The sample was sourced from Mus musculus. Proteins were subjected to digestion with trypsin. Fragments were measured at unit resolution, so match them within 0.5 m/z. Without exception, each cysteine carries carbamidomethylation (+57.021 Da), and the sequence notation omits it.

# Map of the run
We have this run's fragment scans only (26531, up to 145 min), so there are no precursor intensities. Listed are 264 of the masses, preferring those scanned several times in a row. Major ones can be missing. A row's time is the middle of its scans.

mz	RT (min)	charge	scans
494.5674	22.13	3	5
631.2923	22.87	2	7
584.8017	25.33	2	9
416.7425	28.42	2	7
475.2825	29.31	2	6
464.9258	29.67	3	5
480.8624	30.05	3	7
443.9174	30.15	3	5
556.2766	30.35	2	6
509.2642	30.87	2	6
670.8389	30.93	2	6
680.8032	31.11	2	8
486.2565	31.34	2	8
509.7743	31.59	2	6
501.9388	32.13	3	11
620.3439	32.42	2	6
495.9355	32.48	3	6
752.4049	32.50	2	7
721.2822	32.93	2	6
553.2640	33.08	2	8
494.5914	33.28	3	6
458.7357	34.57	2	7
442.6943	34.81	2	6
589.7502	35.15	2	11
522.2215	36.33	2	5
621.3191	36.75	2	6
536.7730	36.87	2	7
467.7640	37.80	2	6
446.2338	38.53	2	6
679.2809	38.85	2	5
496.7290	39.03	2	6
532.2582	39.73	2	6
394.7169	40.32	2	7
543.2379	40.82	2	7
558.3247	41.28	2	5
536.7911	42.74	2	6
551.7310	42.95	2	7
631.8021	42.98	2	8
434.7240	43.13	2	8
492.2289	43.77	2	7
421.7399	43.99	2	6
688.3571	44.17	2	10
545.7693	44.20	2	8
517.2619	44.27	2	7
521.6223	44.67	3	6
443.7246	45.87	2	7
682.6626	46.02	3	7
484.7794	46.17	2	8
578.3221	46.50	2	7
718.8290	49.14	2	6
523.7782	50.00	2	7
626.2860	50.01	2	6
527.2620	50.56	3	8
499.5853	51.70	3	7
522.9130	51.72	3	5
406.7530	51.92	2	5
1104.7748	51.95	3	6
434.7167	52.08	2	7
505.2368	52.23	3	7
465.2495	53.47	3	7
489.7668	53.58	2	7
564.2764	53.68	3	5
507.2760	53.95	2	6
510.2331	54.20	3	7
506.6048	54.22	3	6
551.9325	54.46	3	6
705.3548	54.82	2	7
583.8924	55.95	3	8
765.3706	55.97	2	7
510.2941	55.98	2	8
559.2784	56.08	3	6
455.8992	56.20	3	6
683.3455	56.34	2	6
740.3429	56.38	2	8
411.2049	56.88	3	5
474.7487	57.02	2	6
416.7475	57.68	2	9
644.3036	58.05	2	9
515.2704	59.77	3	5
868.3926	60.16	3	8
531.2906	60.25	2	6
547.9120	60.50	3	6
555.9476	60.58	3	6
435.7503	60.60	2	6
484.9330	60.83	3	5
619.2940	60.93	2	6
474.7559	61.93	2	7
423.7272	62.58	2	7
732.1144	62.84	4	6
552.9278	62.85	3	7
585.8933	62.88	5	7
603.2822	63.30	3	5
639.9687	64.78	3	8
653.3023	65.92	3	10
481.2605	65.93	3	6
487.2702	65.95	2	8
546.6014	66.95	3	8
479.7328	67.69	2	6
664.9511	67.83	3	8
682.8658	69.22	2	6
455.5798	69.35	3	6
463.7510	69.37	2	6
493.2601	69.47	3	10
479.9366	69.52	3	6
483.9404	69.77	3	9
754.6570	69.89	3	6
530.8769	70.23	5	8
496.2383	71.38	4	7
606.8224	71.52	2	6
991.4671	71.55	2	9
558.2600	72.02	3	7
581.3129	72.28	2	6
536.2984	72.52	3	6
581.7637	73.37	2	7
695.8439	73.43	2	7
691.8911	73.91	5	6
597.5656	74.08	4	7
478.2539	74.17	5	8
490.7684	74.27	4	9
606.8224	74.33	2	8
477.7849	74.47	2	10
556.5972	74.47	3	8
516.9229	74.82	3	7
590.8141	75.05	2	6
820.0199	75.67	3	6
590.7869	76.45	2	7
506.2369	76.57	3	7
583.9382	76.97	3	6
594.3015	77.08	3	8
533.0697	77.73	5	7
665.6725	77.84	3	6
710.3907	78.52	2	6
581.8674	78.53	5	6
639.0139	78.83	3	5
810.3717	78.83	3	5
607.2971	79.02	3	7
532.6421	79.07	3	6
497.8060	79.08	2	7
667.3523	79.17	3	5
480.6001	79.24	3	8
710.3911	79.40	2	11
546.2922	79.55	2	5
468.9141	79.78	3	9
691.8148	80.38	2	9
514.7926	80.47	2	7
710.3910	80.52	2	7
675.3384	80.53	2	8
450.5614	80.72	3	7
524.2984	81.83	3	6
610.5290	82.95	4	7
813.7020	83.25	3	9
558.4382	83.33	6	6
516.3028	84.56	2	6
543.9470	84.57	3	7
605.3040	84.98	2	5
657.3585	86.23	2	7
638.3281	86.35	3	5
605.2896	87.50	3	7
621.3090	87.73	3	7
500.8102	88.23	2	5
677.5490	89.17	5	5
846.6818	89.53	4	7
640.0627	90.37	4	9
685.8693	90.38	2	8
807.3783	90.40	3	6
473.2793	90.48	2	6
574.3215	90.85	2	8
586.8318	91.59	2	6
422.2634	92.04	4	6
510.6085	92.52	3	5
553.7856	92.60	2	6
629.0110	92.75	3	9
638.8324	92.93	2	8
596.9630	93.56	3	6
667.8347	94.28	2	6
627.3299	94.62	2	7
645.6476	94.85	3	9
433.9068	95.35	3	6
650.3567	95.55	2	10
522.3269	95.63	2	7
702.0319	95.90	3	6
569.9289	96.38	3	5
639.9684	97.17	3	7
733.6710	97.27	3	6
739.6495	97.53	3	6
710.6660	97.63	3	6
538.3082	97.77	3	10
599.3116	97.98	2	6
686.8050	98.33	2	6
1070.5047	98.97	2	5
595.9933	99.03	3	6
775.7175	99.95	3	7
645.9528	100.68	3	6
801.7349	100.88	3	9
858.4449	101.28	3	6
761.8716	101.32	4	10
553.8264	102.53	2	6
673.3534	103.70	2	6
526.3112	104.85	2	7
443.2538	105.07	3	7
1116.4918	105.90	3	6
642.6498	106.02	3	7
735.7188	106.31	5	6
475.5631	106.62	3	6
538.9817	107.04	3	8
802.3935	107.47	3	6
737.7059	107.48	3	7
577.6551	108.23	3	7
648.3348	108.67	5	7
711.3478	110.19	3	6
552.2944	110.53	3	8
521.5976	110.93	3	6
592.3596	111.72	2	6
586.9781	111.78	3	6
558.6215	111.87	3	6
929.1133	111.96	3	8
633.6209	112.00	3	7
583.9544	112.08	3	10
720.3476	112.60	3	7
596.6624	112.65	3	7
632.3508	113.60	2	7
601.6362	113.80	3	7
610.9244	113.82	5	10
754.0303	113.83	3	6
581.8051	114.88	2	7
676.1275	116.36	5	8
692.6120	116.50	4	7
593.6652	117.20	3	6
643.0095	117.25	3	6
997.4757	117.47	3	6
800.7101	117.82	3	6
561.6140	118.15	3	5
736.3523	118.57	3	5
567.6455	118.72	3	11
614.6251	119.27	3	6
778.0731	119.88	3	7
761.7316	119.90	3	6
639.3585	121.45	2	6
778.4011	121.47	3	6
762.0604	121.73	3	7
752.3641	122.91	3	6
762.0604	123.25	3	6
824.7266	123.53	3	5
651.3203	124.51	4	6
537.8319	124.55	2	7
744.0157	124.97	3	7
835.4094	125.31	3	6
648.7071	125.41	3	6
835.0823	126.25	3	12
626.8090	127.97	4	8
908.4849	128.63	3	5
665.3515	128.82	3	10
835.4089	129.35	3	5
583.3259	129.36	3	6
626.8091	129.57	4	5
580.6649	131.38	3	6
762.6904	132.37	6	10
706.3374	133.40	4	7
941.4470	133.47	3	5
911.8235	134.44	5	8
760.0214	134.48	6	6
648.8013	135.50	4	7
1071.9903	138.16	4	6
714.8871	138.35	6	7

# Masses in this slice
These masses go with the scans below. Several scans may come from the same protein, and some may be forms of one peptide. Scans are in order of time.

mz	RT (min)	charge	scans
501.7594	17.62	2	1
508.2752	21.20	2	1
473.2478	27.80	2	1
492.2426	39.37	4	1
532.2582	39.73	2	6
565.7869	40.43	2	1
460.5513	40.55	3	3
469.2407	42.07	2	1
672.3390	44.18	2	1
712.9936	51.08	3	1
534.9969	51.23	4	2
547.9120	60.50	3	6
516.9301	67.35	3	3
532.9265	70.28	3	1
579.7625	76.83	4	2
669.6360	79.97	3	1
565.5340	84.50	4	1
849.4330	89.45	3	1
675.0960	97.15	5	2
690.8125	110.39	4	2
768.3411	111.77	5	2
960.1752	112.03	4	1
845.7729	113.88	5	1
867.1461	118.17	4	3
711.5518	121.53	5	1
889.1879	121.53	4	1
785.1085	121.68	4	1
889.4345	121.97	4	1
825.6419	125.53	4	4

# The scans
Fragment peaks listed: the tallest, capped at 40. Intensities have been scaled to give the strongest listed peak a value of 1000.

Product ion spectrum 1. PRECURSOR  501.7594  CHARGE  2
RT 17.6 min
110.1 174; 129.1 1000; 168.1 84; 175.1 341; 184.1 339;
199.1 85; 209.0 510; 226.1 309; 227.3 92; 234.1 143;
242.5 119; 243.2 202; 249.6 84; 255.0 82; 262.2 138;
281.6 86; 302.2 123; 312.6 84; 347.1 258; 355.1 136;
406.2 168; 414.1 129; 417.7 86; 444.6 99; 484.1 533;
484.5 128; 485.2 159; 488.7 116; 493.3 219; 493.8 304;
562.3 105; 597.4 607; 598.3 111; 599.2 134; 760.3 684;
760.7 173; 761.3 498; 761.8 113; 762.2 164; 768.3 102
Peak annotations: y6 760.3 | y5 597.4 | y4 484.1 | y1 175.1 | b2-NH3 226.1 | y3 347.1 | b2 243.2 | imm. H 110.1 | b3 406.2 | y5 iso1 598.3
Possible identities:
1. NKYLHGDR [99%]
Protein: Complement factor H (Cfh, P06909)

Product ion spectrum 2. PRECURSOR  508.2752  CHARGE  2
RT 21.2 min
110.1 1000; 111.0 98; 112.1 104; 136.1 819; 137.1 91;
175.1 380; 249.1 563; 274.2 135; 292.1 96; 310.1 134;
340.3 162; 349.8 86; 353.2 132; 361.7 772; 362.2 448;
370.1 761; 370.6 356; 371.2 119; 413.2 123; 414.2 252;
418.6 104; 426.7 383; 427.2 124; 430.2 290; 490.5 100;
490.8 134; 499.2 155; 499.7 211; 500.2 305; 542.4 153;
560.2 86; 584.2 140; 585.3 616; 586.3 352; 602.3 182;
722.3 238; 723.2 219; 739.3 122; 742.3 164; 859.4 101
Peak annotations: imm. H 110.1 | y6^2+ 370.1 | y5-NH3 585.3 | a2 249.1 | y7^2+ 426.7 | y1 175.1 | precursor-NH3^2+ 500.2 | y3 430.2 | b3 414.2 | y6-NH3 722.3 | y5 602.3 | b6 742.3 | precursor-H2O^2+ 499.2 | y2 274.2 | y3-NH3 413.2 | y6 739.3
Possible identities:
1. YLHGDRVR [99%]
Protein: Complement factor H (Cfh, P06909)

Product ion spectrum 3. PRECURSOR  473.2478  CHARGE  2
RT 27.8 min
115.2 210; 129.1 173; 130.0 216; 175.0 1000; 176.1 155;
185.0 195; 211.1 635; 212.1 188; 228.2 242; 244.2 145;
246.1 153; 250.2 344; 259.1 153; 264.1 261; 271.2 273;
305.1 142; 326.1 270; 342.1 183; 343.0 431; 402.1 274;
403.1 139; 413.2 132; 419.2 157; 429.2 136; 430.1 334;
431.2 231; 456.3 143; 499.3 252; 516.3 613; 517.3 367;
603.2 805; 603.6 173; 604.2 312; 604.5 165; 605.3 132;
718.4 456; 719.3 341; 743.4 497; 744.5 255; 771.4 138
Peak annotations: y1 175.0 | y5 603.2 | b2-NH3 211.1 | y4 516.3 | y6 718.4 | b3 343.0 | b4 430.1 | y3-NH3 or a4 402.1 | b3-NH3 326.1 | b2 228.2 | y3 419.2 | y2-NH3 305.1 | b7 771.4 | b4-NH3 413.2
Possible identities:
1. ARDSPPFR [99%]
Protein: Complement factor H (Cfh, P06909)

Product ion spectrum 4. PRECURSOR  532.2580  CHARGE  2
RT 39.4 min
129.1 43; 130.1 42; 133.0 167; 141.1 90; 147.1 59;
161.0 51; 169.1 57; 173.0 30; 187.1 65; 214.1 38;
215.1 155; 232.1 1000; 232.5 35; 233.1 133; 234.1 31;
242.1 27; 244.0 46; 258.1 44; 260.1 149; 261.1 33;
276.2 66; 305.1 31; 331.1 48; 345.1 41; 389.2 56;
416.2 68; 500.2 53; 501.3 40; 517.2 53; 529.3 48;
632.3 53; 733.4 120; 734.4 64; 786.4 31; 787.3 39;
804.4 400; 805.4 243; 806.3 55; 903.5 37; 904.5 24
Peak annotations: a2 232.1 | y7 804.4 | y7 iso1 805.4 | a1 133.0 | b2 260.1 | y6 733.4 | y2 276.2 | y6 iso1 734.4 | y1 147.1 | y3 389.2 | y4-NH3 500.2 | y5 632.3 | b3 331.1 | b5-H2O 529.3 | y2-H2O 258.1 | y1-H2O 129.1 | y7-NH3 787.3 | y8 903.5 | y7-H2O 786.4 | b2-H2O 242.1 | y8 iso1 904.5
Possible identities:
1. CVATDQLEK [99%]
Protein: Complement factor H (Cfh, P06909)

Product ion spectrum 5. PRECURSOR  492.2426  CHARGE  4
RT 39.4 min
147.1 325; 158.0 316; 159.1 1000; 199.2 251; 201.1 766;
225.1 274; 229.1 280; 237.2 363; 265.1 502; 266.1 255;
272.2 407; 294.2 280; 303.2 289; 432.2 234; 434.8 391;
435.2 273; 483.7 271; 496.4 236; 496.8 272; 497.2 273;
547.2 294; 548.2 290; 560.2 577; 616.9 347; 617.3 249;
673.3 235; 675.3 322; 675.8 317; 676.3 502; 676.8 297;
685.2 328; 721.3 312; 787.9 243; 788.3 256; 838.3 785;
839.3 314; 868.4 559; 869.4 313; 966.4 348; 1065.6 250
Peak annotations: y6 838.3 | a2 201.1 | y4 560.2 | y11^2+ 676.3 | y2 272.2 | y7 966.4 | y5 675.3 | y1-NH3 158.0 | y6 iso1 839.3 | b2 229.1 | y12^3+ 496.8 | y7^2+ 483.7 | y13^2+ 788.3 | y8 1065.6 | b6 673.3 | y10^3+ 432.2
Possible identities:
1. VEYSHGEVVKYDCKPR [99%]
Protein: Complement factor H (Cfh, P06909)

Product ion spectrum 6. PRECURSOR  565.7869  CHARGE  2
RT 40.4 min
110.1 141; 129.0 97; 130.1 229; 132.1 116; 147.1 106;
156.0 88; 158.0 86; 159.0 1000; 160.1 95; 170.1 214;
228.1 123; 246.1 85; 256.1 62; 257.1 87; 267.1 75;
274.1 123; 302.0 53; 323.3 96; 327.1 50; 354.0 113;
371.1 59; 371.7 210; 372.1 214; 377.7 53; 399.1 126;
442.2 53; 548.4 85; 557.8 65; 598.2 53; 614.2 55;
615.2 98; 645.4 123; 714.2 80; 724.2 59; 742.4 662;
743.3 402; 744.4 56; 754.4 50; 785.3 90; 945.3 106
Peak annotations: y6 742.4 | y6 iso1 743.3 | y1-NH3 130.1 | y6^2+ 371.7 | y5 645.4 | b2 274.1 | y1 147.1 | y1-H2O 129.0 | y5^2+ 323.3 | a2 246.1 | y4 548.4 | b2-H2O 256.1 | b3-H2O 371.1
Possible identities:
1. WSDPPKCIK [99%]
Protein: Complement factor H (Cfh, P06909)

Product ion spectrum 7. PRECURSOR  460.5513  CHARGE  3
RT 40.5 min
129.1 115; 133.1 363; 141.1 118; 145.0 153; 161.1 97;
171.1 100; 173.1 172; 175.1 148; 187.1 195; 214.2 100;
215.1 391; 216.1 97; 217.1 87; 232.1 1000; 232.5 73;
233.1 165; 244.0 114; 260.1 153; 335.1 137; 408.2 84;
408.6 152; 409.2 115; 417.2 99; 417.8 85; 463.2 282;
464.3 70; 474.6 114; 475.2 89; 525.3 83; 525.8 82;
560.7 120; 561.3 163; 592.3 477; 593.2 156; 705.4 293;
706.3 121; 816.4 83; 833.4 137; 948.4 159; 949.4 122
Relative to scan 4, this peptide measures about 316.13 Da heavier. Shared peaks include scan 4's b2. Moved by the same mass: scan 4's y1 to 463.2 (y3 here), y2 to 592.3 (y4 here), y3 to 705.4 (y5 here), y5 to 948.4 (y7 here).
Peak annotations: a2 232.1 | y4 592.3 | a1 133.1 | y5 705.4 | y3 463.2 | y9^2+ 561.3 | y7 948.4 | y4 iso1 593.2 | b2 260.1 | y1 175.1 | y6 833.4 | y2 335.1 | y7 iso1 949.4 | y5 iso1 706.3 | y7^2+ 474.6 | y6^2+ 417.2 | y6-H2O^2+ 408.2 | y6-NH3 816.4 | y8^2+ 525.3 | y3^2+ 232.5 | y3 iso1 464.3
Possible identities:
1. CVATDQLEKCR [99%]
Protein: Complement factor H (Cfh, P06909)

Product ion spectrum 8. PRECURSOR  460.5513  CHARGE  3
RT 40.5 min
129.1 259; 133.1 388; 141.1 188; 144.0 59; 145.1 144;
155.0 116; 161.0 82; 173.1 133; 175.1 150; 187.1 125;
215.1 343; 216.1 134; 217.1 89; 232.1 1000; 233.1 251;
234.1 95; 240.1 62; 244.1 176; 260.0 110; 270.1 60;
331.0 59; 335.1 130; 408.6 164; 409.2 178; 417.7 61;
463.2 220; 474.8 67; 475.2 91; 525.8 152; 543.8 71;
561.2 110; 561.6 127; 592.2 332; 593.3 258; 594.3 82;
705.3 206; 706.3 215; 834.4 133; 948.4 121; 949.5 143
Same precursor as scan 7 and at about the same time. Recurring here: scan 7's y1, y2, y3, y4, y5, y7, y7^2+ and y9^2+.
Peak annotations: a2 232.1 | a1 133.1 | y4 592.2 | y3 463.2 | y5 705.3 | y1 175.1 | y2 335.1 | y7 948.4 | y9^2+ 561.2 | b2 260.0 | y7^2+ 474.8 | b3 331.0
Possible identities:
1. CVATDQLEKCR [99%]
Protein: Complement factor H (Cfh, P06909)

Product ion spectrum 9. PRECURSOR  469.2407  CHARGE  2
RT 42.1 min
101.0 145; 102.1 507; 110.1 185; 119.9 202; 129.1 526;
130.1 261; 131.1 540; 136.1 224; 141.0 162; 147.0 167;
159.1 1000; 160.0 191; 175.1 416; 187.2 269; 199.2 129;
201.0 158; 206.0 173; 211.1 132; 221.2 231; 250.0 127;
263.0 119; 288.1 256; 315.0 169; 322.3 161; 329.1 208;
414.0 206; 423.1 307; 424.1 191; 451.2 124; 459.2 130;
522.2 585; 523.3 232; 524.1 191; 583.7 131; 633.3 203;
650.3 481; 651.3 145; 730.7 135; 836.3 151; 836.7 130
Peak annotations: b2 159.1 | y4 522.2 | a2 131.1 | y5 650.3 | y1 175.1 | y3 423.1 | b3 288.1 | y4 iso1 523.3 | y5-NH3 633.3 | imm. F 119.9 | b2-H2O 141.0 | y2 322.3 | y7 836.3 | y5 iso1 651.3
Possible identities:
1. TGEQVTFR [99%]
Protein: Complement factor H (Cfh, P06909)

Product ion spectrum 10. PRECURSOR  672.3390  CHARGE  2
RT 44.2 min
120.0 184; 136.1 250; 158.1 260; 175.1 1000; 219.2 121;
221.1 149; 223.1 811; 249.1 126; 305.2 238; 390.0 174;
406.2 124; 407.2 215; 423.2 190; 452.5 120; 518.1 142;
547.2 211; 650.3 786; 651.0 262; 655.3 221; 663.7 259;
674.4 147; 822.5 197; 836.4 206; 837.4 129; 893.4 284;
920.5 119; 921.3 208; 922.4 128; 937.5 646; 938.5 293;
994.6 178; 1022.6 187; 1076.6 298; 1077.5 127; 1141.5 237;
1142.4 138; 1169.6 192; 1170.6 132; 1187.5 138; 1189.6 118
Relative to scan 9, the neutral mass is about 406.20 Da heavier. The peaks in common include scan 9's y1, y3, y5 and y7.
Peak annotations: y1 175.1 | a2 223.1 | y5 650.3 | y8 937.5 | y9-NH3 1076.6 | y8 iso1 938.5 | a8 893.4 | y1-NH3 158.1 | imm. Y 136.1 | y2-NH3 305.2 | a10 1141.5 | b3 407.2 | b5-H2O or y9^2+ 547.2 | b8 921.3 | y7 836.4 | b7 822.5 | b10 1169.6 | y3 423.2 | b9 1022.6 | imm. F 120.0 | b3-NH3 or y6^2+ 390.0 | b10 iso1 1170.6 | y7 iso1 837.4 | b8 iso1 922.4 | y9-NH3 iso1 1077.5 | y3-NH3 406.2 | y8-NH3 920.5
Possible identities:
1. SYRTGEQVTFR [99%]
Protein: Complement factor H (Cfh, P06909)

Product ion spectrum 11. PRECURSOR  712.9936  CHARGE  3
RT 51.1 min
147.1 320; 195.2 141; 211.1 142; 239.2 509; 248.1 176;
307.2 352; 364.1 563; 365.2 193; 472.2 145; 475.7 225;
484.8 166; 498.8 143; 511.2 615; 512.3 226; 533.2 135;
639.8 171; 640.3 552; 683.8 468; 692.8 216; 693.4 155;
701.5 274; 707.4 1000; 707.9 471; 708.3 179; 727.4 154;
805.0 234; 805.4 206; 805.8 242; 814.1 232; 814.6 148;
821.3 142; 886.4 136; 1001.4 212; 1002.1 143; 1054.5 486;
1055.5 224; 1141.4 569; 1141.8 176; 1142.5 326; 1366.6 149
Peak annotations: precursor-H2O^3+ 707.4 | y4 511.2 | y10 1141.4 | y3 364.1 | y5 640.3 | b2 239.2 | y9 1054.5 | y12^2+ or b12-H2O^2+ 683.8 | y2 307.2 | y1 147.1 | b14-H2O^2+ 805.0 | b14^2+ 814.1 | y4 iso1 512.3 | y9 iso1 1055.5 | b12^2+ 692.8 | y3 iso1 365.2 | y11^2+ 639.8 | b12-H2O 1366.6 | b8^2+ 498.8 | y14^2+ 821.3 | a2 211.1 | b9-H2O^2+ 533.2
Possible identities:
1. HTEKIYSHSGEDIEFGCK [99%]
Protein: Complement factor H (Cfh, P06909)

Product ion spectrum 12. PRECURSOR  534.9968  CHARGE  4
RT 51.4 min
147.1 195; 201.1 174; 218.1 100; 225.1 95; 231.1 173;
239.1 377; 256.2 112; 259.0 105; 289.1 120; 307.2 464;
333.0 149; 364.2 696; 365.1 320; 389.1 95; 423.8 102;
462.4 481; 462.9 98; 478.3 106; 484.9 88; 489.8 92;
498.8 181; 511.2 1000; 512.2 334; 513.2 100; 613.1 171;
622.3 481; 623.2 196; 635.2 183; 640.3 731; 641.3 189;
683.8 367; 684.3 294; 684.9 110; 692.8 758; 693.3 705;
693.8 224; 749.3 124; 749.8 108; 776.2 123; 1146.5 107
Same neutral mass as scan 11, in a different charge state and at about the same time. The peaks in common include scan 11's b2, b8^2+, b12^2+, y1, y2, y3, y4 and y5.
Peak annotations: y4 511.2 | b12^2+ 692.8 | y5 640.3 | y3 364.2 | b12^3+ 462.4 | y5-H2O 622.3 | y2 307.2 | b2 239.1 | y12^2+ or b12-H2O^2+ 683.8 | y4 iso1 512.2 | y1 147.1 | y5 iso1 641.3 | b11^2+ 635.2 | b8^2+ 498.8 | b13^2+ 749.3 | y2-H2O 289.1 | y4^2+ 256.2 | b4-H2O 478.3 | b11^3+ 423.8
Possible identities:
1. HTEKIYSHSGEDIEFGCK [99%]
Protein: Complement factor H (Cfh, P06909)

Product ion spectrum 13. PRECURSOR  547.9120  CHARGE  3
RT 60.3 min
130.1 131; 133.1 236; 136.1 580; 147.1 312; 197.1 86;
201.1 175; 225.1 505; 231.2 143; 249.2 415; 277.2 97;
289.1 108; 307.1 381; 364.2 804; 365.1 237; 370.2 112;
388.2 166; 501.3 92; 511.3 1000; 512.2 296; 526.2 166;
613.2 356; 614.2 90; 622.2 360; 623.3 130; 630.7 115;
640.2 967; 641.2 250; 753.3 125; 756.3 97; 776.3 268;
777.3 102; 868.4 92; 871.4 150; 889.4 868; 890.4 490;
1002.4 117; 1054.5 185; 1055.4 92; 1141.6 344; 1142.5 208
Compared with scan 12, the neutral mass is about 495.24 Da lighter. Shared peaks include scan 12's y1, y2, y4 and y5.
Peak annotations: y4 511.3 | y5 640.2 | b8 889.4 | y3 or b3 364.2 | imm. Y 136.1 | b8 iso1 890.4 | a2 249.2 | y2 307.1 | y5-H2O 622.2 | y10 1141.6 | y1 147.1 | y4 iso1 512.2 | y5 iso1 641.2 | y10 iso1 1142.5 | y9 1054.5 | b8-H2O 871.4 | y1-NH3 130.1 | y6 753.3 | b9 1002.4 | b11-H2O^2+ or y11-H2O^2+ 630.7 | y2-H2O 289.1 | b2 277.2 | b4 501.3 | y9 iso1 1055.4 | y7 868.4
Possible identities:
1. IYSHSGEDIEFGCK [99%]
Protein: Complement factor H (Cfh, P06909)

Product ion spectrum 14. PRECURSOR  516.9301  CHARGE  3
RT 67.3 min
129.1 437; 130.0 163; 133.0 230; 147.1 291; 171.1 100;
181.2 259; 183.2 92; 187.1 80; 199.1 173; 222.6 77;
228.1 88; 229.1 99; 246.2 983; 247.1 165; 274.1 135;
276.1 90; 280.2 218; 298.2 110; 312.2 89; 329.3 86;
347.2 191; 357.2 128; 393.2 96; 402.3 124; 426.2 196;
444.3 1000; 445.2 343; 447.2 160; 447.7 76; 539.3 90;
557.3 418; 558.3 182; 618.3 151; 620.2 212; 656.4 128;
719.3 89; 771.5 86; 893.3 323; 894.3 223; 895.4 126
Peak annotations: y4 444.3 | y2 246.2 | y1-H2O 129.1 | y5 557.3 | y4 iso1 445.2 | b7 893.3 | y1 147.1 | a1 133.0 | b7 iso1 894.3 | y4-H2O or y11^3+ 426.2 | y3 347.2 | y5 iso1 558.3 | b7^2+ 447.2 | b5 618.3 | b2 274.1 | y6 656.4 | b3 402.3 | y5-H2O 539.3 | y2-H2O 228.1 | y7 771.5 | y4^2+ 222.6
Possible identities:
1. CIKTDCDVLPTVK [99%]
Protein: Complement factor H (Cfh, P06909)

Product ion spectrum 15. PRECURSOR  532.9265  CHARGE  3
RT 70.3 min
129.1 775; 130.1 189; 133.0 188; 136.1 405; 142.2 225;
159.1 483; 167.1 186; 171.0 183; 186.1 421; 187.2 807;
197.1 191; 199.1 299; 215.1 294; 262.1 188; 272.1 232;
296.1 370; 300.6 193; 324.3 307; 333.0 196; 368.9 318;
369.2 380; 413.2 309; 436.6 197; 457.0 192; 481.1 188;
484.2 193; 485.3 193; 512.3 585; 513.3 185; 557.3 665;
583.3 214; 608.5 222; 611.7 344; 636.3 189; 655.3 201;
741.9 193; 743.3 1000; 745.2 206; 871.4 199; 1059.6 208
Peak annotations: y6 743.3 | a2 187.2 | y5 557.3 | imm. W 159.1 | imm. Y 136.1 | y3 369.2 | y10^2+ 611.7 | b2 215.1 | y2 272.1 | y9 1059.6 | y7 871.4 | y7^2+ 436.6 | b2-H2O 197.1
Possible identities:
1. ITCYMGKWSTPPR [99%]
Protein: Complement factor H (Cfh, P06909)

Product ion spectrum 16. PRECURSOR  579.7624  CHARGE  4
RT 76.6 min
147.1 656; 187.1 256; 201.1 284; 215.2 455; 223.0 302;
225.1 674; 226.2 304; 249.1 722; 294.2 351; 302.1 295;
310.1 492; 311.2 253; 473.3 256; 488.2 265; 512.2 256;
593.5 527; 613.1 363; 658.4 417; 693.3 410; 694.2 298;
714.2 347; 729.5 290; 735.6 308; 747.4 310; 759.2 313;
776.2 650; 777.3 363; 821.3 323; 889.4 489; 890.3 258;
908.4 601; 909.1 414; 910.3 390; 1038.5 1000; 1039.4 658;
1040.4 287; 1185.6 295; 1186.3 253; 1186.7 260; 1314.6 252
Against scan 13, this peptide measures about 674.31 Da heavier. Recurring here: scan 13's b8 and y1. Shifted by that mass: scan 13's y4 to 1185.6 (y9 here), y5 to 1314.6 (y10 here).
Peak annotations: y8 1038.5 | a2 249.1 | y8 iso1 1039.4 | y1 147.1 | y15^2+ 908.4 | y9^2+ 593.5 | y2 310.1 | b8 889.4 | y5 693.3 | y11^2+ 714.2 | y6 821.3 | y9 1185.6 | b8 iso1 890.3 | y3 473.3 | y4-H2O 512.2 | y10 1314.6
Possible identities:
1. IYSHSGEDIEFGCKYGYYK [99%]
Protein: Complement factor H (Cfh, P06909)

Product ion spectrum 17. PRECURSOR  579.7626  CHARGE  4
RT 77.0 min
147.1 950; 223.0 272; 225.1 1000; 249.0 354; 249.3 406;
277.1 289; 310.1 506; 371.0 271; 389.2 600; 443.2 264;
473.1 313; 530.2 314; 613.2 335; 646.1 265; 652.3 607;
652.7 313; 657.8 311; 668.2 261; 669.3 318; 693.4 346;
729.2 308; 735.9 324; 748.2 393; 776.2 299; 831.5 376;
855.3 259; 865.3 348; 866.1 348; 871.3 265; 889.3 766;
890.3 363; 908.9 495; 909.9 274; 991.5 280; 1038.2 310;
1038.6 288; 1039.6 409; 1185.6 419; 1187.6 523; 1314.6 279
The same precursor as scan 16 and at about the same time. The peaks in common include scan 16's y1, y2, y3, y5, y8, y9, y10 and y15^2+.
Peak annotations: y1 147.1 | b8 889.3 | y2 310.1 | y15^2+ 908.9 | y9 1185.6 | a2 249.3 | b13^2+ 748.2 | b8 iso1 890.3 | y14^2+ 865.3 | y5 693.4 | y4 530.2 | y3 473.1 | y10^2+ 657.8 | y8 1038.2 | b2 277.1 | y10 1314.6 | b8-H2O 871.3 | b12^2+ 668.2
Possible identities:
1. IYSHSGEDIEFGCKYGYYK [99%]
Protein: Complement factor H (Cfh, P06909)

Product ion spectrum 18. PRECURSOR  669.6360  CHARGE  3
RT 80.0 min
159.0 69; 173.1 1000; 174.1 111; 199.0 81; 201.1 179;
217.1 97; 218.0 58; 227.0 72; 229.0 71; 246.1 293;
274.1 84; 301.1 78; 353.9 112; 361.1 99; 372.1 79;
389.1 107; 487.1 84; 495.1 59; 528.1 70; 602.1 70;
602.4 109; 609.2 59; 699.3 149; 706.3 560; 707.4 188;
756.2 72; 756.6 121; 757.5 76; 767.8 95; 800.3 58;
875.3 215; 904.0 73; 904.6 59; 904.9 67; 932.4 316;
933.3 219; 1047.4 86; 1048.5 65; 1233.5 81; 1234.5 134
Peak annotations: a2 173.1 | y6 706.3 | y8 932.4 | y8 iso1 933.3 | y6 iso1 707.4 | b2 201.1 | y6^2+ 353.9 | b3 361.1 | y2-NH3 217.1 | y9 1047.4 | y10 1233.5 | y15^2+ 904.0 | imm. W 159.0 | y9 iso1 1048.5 | y4 495.1 | y5 609.2
Possible identities:
1. SICIN[+0.9840]GKWDPEPNCTSK [90%]
Protein: Complement factor H (Cfh, P06909)

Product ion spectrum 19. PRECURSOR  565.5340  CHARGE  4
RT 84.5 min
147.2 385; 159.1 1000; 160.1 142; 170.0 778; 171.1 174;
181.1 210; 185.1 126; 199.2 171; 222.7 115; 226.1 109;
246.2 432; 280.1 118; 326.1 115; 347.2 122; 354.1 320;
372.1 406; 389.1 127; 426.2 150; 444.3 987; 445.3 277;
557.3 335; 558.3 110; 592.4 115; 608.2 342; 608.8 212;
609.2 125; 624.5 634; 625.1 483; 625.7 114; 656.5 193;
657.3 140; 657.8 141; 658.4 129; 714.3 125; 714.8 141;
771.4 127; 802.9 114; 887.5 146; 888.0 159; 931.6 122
Compared with scan 14, this peptide measures about 710.34 Da heavier. The peaks in common include scan 14's y1, y2, y3, y4, y4^2+, y5, y6 and y7.
Peak annotations: imm. W 159.1 | y4 444.3 | y16^3+ 624.5 | y2 246.2 | y1 147.2 | y5 557.3 | y4 iso1 445.3 | y6 656.5 | y11^3+ or y4-H2O 426.2 | y15^2+ 887.5 | y7 771.4 | b3 389.1 | y3 347.2 | y8 931.6 | y4^2+ 222.7 | y5 iso1 558.3
Possible identities:
1. WSDPPKCIKTDCDVLPTVK [99%]
Protein: Complement factor H (Cfh, P06909)

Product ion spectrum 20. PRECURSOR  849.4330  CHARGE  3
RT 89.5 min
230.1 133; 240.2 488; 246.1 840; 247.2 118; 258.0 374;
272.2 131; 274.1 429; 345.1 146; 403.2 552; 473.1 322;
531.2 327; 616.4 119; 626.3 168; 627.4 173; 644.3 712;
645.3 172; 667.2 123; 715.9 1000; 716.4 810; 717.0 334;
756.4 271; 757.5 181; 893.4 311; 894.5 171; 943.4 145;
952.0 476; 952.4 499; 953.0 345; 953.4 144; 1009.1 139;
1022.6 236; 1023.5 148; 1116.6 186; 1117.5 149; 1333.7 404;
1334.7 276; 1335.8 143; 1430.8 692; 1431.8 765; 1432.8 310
Peak annotations: y13^2+ 715.9 | a2 246.1 | y13 iso1 1431.8 | b5 644.3 | y13 1430.8 | b3 403.2 | y17^2+ 952.4 | b2 274.1 | y12 1333.7 | b4 531.2 | y8 893.4 | y12 iso1 1334.7 | y7 756.4 | y9 1022.6 | b9 1116.6 | b5-NH3 627.4 | b5 iso1 645.3 | y8 iso1 894.5 | b5-H2O 626.3 | b9 iso1 1117.5 | y9 iso1 1023.5 | y2 272.2 | a5 616.4
Possible identities:
1. CIEKIPCSQPPTIEHGSINLPR [90%]
Protein: Complement factor H (Cfh, P06909)

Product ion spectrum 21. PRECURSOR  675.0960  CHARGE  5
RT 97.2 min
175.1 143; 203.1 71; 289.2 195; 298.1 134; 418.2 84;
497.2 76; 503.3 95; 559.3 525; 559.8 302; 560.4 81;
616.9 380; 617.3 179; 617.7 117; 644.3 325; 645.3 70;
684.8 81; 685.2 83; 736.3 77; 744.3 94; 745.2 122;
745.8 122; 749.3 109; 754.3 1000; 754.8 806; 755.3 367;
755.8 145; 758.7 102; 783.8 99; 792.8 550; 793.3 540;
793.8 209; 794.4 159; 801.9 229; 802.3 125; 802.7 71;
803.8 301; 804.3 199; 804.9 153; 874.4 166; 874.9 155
Peak annotations: y12^2+ 754.3 | b15-H2O^2+ 792.8 | y9^2+ 559.3 | y10^2+ 616.9 | y5 644.3 | y13^2+ 803.8 | b15^2+ 801.9 | y2 289.2 | b16-H2O^2+ 874.4 | y1 or a2 175.1 | b3-H2O 298.1 | b14-H2O^2+ or y19-H2O^3+ 749.3 | b14^2+ 758.7 | y3 418.2 | b13^2+ 684.8 | y18^3+ 736.3 | b2 203.1 | y5 iso1 645.3
Possible identities:
1. DSIESSSHEHGTTFSYVCDDGFRIPEENR [99%]
Protein: Complement factor H (Cfh, P06909)

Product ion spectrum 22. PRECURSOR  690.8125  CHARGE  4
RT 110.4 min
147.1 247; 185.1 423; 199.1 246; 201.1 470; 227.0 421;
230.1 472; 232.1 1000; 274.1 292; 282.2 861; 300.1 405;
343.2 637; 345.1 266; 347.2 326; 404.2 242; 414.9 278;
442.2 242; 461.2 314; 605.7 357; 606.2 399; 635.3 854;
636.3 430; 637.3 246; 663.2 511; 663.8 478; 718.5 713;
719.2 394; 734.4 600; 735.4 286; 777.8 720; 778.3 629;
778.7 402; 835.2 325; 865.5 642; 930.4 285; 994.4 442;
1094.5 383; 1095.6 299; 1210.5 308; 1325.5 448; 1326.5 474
Peak annotations: y2 232.1 | y5 635.3 | y13^2+ 777.8 | b12^2+ 718.5 | y7 865.5 | y6 734.4 | y11^2+ 663.2 | b2 201.1 | y11 1325.5 | y8 994.4 | y5 iso1 636.3 | b3 300.1 | y18^2+ 1094.5 | y3 347.2 | y10 1210.5 | y6 iso1 735.4 | b8 930.4
Possible identities:
1. LSVLCQDNYLTQDSEEMVCKDGR [99%]
Protein: Complement factor H (Cfh, P06909)

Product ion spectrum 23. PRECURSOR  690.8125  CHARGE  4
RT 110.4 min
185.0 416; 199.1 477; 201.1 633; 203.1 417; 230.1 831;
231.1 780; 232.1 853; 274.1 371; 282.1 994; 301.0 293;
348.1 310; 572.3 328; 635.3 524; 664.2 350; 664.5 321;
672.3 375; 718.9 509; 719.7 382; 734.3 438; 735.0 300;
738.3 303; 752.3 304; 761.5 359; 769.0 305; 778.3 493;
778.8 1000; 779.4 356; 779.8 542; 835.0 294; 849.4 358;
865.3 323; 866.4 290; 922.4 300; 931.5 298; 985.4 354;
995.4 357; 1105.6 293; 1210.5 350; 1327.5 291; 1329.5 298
The same precursor as scan 22 and at about the same time. Recurring here: scan 22's b2, y2, y5, y6, y7, y10 and y13^2+.
Peak annotations: b3-H2O 282.1 | y2 232.1 | b2 201.1 | y5 635.3 | y13^2+ 778.3 | y6 734.3 | y10 1210.5 | y7 865.3 | y9-H2O 1105.6
Possible identities:
1. LSVLCQDNYLTQDSEEMVCKDGR [90%]
Protein: Complement factor H (Cfh, P06909)

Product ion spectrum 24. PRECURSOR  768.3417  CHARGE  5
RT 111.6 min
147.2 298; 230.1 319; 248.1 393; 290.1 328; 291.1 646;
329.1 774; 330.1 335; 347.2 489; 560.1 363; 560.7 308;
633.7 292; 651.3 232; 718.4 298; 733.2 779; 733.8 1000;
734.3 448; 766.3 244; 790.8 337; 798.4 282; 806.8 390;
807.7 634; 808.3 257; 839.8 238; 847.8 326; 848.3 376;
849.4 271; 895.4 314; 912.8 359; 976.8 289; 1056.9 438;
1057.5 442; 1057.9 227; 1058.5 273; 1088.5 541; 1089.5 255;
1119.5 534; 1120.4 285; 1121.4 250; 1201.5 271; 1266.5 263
Peak annotations: b13^2+ 733.8 | b3-H2O 329.1 | y3 291.1 | y11 1088.5 | b3 347.2 | y19^2+ 1056.9 | b2 248.1 | b14^2+ 806.8 | y17^2+ 912.8 | b2-H2O 230.1 | y1 147.2 | y12 1201.5 | y11 iso1 1089.5 | y6 651.3
Possible identities:
1. CSVPPYHHGDSVEFICEENFTMIGHGSVSCISGK [90%]
Protein: Complement factor H (Cfh, P06909)

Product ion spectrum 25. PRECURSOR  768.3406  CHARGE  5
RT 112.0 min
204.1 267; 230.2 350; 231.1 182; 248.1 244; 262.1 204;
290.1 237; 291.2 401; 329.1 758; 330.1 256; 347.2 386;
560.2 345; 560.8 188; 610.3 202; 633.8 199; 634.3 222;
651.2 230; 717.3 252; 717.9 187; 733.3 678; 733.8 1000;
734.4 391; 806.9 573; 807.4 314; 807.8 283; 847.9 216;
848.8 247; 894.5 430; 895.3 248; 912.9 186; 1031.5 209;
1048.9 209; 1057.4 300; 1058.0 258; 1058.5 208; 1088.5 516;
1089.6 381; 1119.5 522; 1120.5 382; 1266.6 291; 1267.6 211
Same precursor as scan 24 and at about the same time. Recurring here: that scan's b2, b3, b14^2+, y3, y6, y11 and y17^2+.
Peak annotations: b3-H2O 329.1 | b13^2+ or y7-NH3 733.3 | b14^2+ 806.9 | y11 1088.5 | y9 894.5 | y3 291.2 | b3 347.2 | y11 iso1 1089.6 | b2-H2O 230.2 | y19^2+ 1057.4 | y2 204.1 | y14^2+ 717.3 | y9 iso1 895.3 | b2 248.1 | y6 651.2 | y6-NH3 634.3 | y16^2+ 847.9 | y10 1031.5 | y17^2+ 912.9
Possible identities:
1. CSVPPYHHGDSVEFICEENFTMIGHGSVSCISGK [90%]
Protein: Complement factor H (Cfh, P06909)

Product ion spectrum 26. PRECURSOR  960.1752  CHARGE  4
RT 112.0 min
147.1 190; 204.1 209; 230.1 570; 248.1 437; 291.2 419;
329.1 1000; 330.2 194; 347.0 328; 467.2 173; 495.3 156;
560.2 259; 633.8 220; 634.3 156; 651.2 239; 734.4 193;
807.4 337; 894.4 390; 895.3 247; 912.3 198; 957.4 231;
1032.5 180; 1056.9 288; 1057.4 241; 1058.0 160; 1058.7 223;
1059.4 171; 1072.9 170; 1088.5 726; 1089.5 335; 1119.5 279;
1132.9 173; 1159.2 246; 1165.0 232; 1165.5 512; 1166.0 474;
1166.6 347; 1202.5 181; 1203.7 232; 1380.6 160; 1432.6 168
The same neutral mass as scan 24, in a different charge state and at about the same time. Recurring here: scan 24's b2, b3, y1, y3, y6, y11 and y19^2+.
Peak annotations: b3-H2O 329.1 | y11 1088.5 | b2-H2O 230.1 | b2 248.1 | y3 291.2 | y9 894.4 | y11 iso1 1089.5 | b3 347.0 | y19^2+ 1056.9 | y9 iso1 895.3 | y6 651.2 | y31^3+ 1165.0 | y2 204.1 | y17^2+ 912.3 | y1 147.1 | b18^2+ 1072.9 | y6-NH3 634.3
Possible identities:
1. CSVPPYHHGDSVEFICEENFTMIGHGSVSCISGK [90%]
Protein: Complement factor H (Cfh, P06909)

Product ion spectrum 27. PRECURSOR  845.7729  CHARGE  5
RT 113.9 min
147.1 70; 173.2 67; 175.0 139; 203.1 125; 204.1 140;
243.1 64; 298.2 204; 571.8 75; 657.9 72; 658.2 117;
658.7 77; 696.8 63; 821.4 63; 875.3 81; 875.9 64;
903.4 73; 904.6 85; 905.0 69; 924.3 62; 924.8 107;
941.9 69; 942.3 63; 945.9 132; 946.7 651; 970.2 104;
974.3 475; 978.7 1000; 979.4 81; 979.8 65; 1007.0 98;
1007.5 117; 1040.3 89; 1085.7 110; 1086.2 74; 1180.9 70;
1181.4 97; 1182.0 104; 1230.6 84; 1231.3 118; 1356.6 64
Peak annotations: b3-H2O 298.2 | y2 204.1 | a2 175.0 | b2 203.1 | y5 658.2 | y19^2+ 1181.4 | y21^3+ 875.3 | y9^2+ 571.8 | y1 147.1
Possible identities:
1. DSIESSSHEHGTTFSYVCDDGFRIPEENRITCYMGK [90%]
Protein: Complement factor H (Cfh, P06909)

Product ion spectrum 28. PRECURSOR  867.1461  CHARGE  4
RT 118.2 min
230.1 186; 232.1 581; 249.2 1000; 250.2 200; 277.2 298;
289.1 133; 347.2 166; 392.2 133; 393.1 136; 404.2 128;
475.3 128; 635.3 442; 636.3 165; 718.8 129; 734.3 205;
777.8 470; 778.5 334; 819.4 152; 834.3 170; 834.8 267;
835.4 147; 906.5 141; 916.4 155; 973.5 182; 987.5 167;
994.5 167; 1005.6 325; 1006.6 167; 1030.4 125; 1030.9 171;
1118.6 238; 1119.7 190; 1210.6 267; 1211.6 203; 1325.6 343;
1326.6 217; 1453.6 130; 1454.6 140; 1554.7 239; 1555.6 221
Against scan 22, this peptide measures about 705.33 Da heavier. Recurring here: scan 22's y2, y3, y5, y6, y8, y10, y11 and y13^2+. Moved by the same mass: scan 22's b2 to 906.5 (b8 here), b3 to 1005.6 (b9 here).
Peak annotations: a2 249.2 | y2 232.1 | y13^2+ 777.8 | y5 635.3 | y11 1325.6 | b9 1005.6 | b2 277.2 | y14^2+ 834.8 | y10 1210.6 | y13 1554.7 | b10 1118.6 | y13 iso1 1555.6 | y11 iso1 1326.6 | y6 734.3 | y10 iso1 1211.6 | b10 iso1 1119.7 | y17^2+ 1030.9 | b9-H2O 987.5 | y8 994.5 | b9 iso1 1006.6 | y3 347.2 | y5 iso1 636.3 | y15^2+ 916.4 | b7 819.4 | b8 906.5 | y12 iso1 1454.6 | b3 392.2 | y12 1453.6 | y4 475.3
Possible identities:
1. YLDGEKLSVLCQDNYLTQDSEEMVCKDGR [99%]
Protein: Complement factor H (Cfh, P06909)

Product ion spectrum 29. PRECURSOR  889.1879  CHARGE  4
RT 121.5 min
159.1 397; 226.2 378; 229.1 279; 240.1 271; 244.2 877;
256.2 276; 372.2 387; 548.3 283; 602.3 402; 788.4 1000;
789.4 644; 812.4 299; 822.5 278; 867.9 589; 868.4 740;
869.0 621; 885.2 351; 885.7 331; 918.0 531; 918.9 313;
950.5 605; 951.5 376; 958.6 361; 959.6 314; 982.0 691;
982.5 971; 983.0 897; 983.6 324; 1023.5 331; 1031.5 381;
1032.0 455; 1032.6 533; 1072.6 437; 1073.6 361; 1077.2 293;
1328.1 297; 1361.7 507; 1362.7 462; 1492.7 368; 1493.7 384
Peak annotations: y6 788.4 | b16^2+ 982.5 | y2 244.2 | b14^2+ 868.4 | y6 iso1 789.4 | y22^3+ 869.0 | b7 950.5 | y11 1361.7 | y11 iso1 1362.7 | y9 1072.6 | y5 602.3 | imm. W 159.1 | y3 372.2 | y12 iso1 1493.7 | b17^2+ 1031.5 | y2-H2O 226.2 | b7 iso1 951.5 | y12 1492.7 | y8 958.6 | y9 iso1 1073.6 | b4 548.3 | b6 822.5 | b2 256.2
Possible identities:
1. VRYECNKPLELFGQVEVMCENGIWTEKPK [99%]
Protein: Complement factor H (Cfh, P06909)

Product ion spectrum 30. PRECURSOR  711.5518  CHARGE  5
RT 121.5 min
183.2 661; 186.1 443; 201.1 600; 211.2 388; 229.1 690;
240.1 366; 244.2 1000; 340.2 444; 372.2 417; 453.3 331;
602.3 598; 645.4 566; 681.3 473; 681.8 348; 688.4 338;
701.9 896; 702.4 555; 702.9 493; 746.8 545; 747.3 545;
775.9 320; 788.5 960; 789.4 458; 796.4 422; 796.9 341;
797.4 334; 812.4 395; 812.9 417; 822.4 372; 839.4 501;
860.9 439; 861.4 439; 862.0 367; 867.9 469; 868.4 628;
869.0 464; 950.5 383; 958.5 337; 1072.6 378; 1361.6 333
The same neutral mass as scan 29, at another charge and at about the same time. Recurring here: that scan's b14^2+, y2, y3, y5, y6, y8, y9 and y11.
Peak annotations: y2 244.2 | y6 788.5 | b11^2+ 701.9 | b14^2+ 868.4 | y5 602.3 | b10^2+ 645.4 | y6 iso1 789.4 | y14^2+ 860.9 | y3 372.2 | b7 950.5 | y9 1072.6 | b6 822.4 | b17^3+ 688.4 | y8 958.5 | y11 1361.6
Possible identities:
1. VRYECNKPLELFGQVEVMCENGIWTEKPK [99%]
Protein: Complement factor H (Cfh, P06909)

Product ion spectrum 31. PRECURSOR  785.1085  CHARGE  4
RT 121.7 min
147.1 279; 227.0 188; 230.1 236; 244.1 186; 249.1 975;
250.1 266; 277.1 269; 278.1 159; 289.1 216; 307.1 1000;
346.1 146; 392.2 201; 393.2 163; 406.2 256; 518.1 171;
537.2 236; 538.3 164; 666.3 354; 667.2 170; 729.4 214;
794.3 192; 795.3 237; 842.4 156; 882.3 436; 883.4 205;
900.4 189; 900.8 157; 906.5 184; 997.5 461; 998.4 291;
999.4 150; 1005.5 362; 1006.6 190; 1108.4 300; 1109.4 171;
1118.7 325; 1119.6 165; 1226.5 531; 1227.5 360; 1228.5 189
Relative to scan 28, the neutral mass is about 328.15 Da lighter. The peaks in common include that scan's b2, b3, b8, b9 and b10. Moved by the same mass: scan 28's y4 to 147.1 (y1 here), y5 to 307.1 (y2 here), y6 to 406.2 (y3 here), y8 to 666.3 (y5 here), y10 to 882.3 (y7 here).
Peak annotations: y2 307.1 | a2 249.1 | y10 1226.5 | y8 997.5 | y7 882.3 | b9 1005.5 | y10 iso1 1227.5 | y5 666.3 | b10 1118.7 | y9-NH3 1108.4 | y8 iso1 998.4 | y1 147.1 | b2 277.1 | y3 406.2 | y6 795.3 | y4 537.2 | y2-H2O 289.1 | y7 iso1 883.4 | b3 392.2 | b9 iso1 1006.6 | b8 906.5 | y9-NH3 iso1 1109.4 | y5 iso1 667.2 | b10 iso1 1119.6
Possible identities:
1. YLDGEKLSVLCQDNYLTQDSEEMVCK [99%]
Protein: Complement factor H (Cfh, P06909)

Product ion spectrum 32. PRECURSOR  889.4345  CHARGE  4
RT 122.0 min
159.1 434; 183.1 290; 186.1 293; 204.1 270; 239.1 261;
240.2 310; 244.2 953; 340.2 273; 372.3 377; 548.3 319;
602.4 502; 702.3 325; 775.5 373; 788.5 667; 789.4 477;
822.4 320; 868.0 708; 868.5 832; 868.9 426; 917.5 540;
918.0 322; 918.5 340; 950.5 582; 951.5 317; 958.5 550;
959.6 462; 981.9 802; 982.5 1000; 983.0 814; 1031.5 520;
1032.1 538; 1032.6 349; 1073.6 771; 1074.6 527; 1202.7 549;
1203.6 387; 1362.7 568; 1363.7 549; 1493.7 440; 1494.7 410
Relative to scan 30, the neutral mass is about 0.99 Da heavier. Shared peaks include scan 30's b6, b7, b14^2+, y2, y3, y5, y6 and y8.
Peak annotations: y2 244.2 | b16^2+ 981.9 | y9 1073.6 | b14^2+ 868.0 | y6 788.5 | b7 950.5 | y11 1362.7 | y8 958.5 | y10 1202.7 | y11 iso1 1363.7 | b15^2+ 917.5 | y9 iso1 1074.6 | b17^2+ 1031.5 | y5 602.4 | y12 1493.7 | imm. W 159.1 | y12 iso1 1494.7 | y10 iso1 1203.6 | y3 372.3 | b12^2+ 775.5 | b6 822.4 | b4 548.3 | b7 iso1 951.5 | b2-NH3 239.1
Possible identities:
1. VRYECNKPLELFGQVEVMCEN[+0.9840]GIWTEKPK [95%]
Protein: Complement factor H (Cfh, P06909)

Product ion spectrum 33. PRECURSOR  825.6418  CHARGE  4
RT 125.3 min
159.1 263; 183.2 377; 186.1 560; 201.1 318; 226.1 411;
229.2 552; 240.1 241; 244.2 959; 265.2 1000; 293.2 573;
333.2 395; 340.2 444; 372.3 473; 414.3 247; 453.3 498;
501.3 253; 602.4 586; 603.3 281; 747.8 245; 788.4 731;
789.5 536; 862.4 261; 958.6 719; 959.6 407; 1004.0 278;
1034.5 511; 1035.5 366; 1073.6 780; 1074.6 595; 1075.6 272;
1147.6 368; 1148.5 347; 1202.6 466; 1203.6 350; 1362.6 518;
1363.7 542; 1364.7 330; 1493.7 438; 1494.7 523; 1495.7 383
Against scan 32, the neutral mass is about 255.17 Da lighter. Shared peaks include scan 32's y3, y5, y6, y8, y9, y10, y11 and y12. Moved by the same mass: scan 32's b4 to 293.2 (b2 here).
Peak annotations: a2 265.2 | y2 244.2 | y9 1073.6 | y6 788.4 | y8 958.6 | y9 iso1 1074.6 | y5 602.4 | b2 293.2 | y11 iso1 1363.7 | y11 1362.6 | b8 1034.5 | b3 or b7^2+ 453.3 | y3 372.3 | y10 1202.6 | y12 1493.7 | y2-H2O 226.1 | y8 iso1 959.6 | b9 1147.6 | b8 iso1 1035.5 | y10 iso1 1203.6 | y5 iso1 603.3 | imm. W 159.1 | y4 501.3 | y12^2+ 747.8
Possible identities:
1. YECNKPLELFGQVEVMCEN[+0.9840]GIWTEKPK [95%]
Protein: Complement factor H (Cfh, P06909)

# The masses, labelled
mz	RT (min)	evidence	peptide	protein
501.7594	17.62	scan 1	NKYLHGDR	Cfh
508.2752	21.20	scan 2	YLHGDRVR	Cfh
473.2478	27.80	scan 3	ARDSPPFR	Cfh
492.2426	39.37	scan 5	VEYSHGEVVKYDCKPR	Cfh
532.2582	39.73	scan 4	CVATDQLEK	Cfh
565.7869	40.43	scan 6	WSDPPKCIK	Cfh
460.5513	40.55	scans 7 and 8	CVATDQLEKCR	Cfh
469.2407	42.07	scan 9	TGEQVTFR	Cfh
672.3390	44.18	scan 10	SYRTGEQVTFR	Cfh
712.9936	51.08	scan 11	HTEKIYSHSGEDIEFGCK	Cfh
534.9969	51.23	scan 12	HTEKIYSHSGEDIEFGCK	Cfh
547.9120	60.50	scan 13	IYSHSGEDIEFGCK	Cfh
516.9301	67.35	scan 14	CIKTDCDVLPTVK	Cfh
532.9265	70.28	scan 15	ITCYMGKWSTPPR	Cfh
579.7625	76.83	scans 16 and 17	IYSHSGEDIEFGCKYGYYK	Cfh
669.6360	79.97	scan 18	SICIN[+0.9840]GKWDPEPNCTSK	Cfh
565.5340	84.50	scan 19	WSDPPKCIKTDCDVLPTVK	Cfh
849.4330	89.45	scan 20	CIEKIPCSQPPTIEHGSINLPR	Cfh
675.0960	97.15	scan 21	DSIESSSHEHGTTFSYVCDDGFRIPEENR	Cfh
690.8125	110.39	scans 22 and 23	LSVLCQDNYLTQDSEEMVCKDGR	Cfh
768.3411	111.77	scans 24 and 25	CSVPPYHHGDSVEFICEENFTMIGHGSVSCISGK	Cfh
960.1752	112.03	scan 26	CSVPPYHHGDSVEFICEENFTMIGHGSVSCISGK	Cfh
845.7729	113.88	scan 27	DSIESSSHEHGTTFSYVCDDGFRIPEENRITCYMGK	Cfh
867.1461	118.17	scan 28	YLDGEKLSVLCQDNYLTQDSEEMVCKDGR	Cfh
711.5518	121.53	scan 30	VRYECNKPLELFGQVEVMCENGIWTEKPK	Cfh
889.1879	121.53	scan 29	VRYECNKPLELFGQVEVMCENGIWTEKPK	Cfh
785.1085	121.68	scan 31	YLDGEKLSVLCQDNYLTQDSEEMVCK	Cfh
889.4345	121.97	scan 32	VRYECNKPLELFGQVEVMCEN[+0.9840]GIWTEKPK	Cfh
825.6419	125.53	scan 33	YECNKPLELFGQVEVMCEN[+0.9840]GIWTEKPK	Cfh

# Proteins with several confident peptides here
- Scans 1, 2, 3, 4, 5, 6, 7, 8, 9, 10, 11, 12, 13, 14, 15, 16, 17, 18, 19, 20, 21, 22, 23, 24, 25, 26, 27, 28, 29, 30, 31, 32 and 33: 25 peptides of Complement factor H (Cfh, P06909). These scans cover residues 646-661, 703-736, 743-753, 789-805, 826-854, 861-882, 889-930, 983-1001, 1012-1022, 1070-1106 and 1190-1220 of its 1234 residues.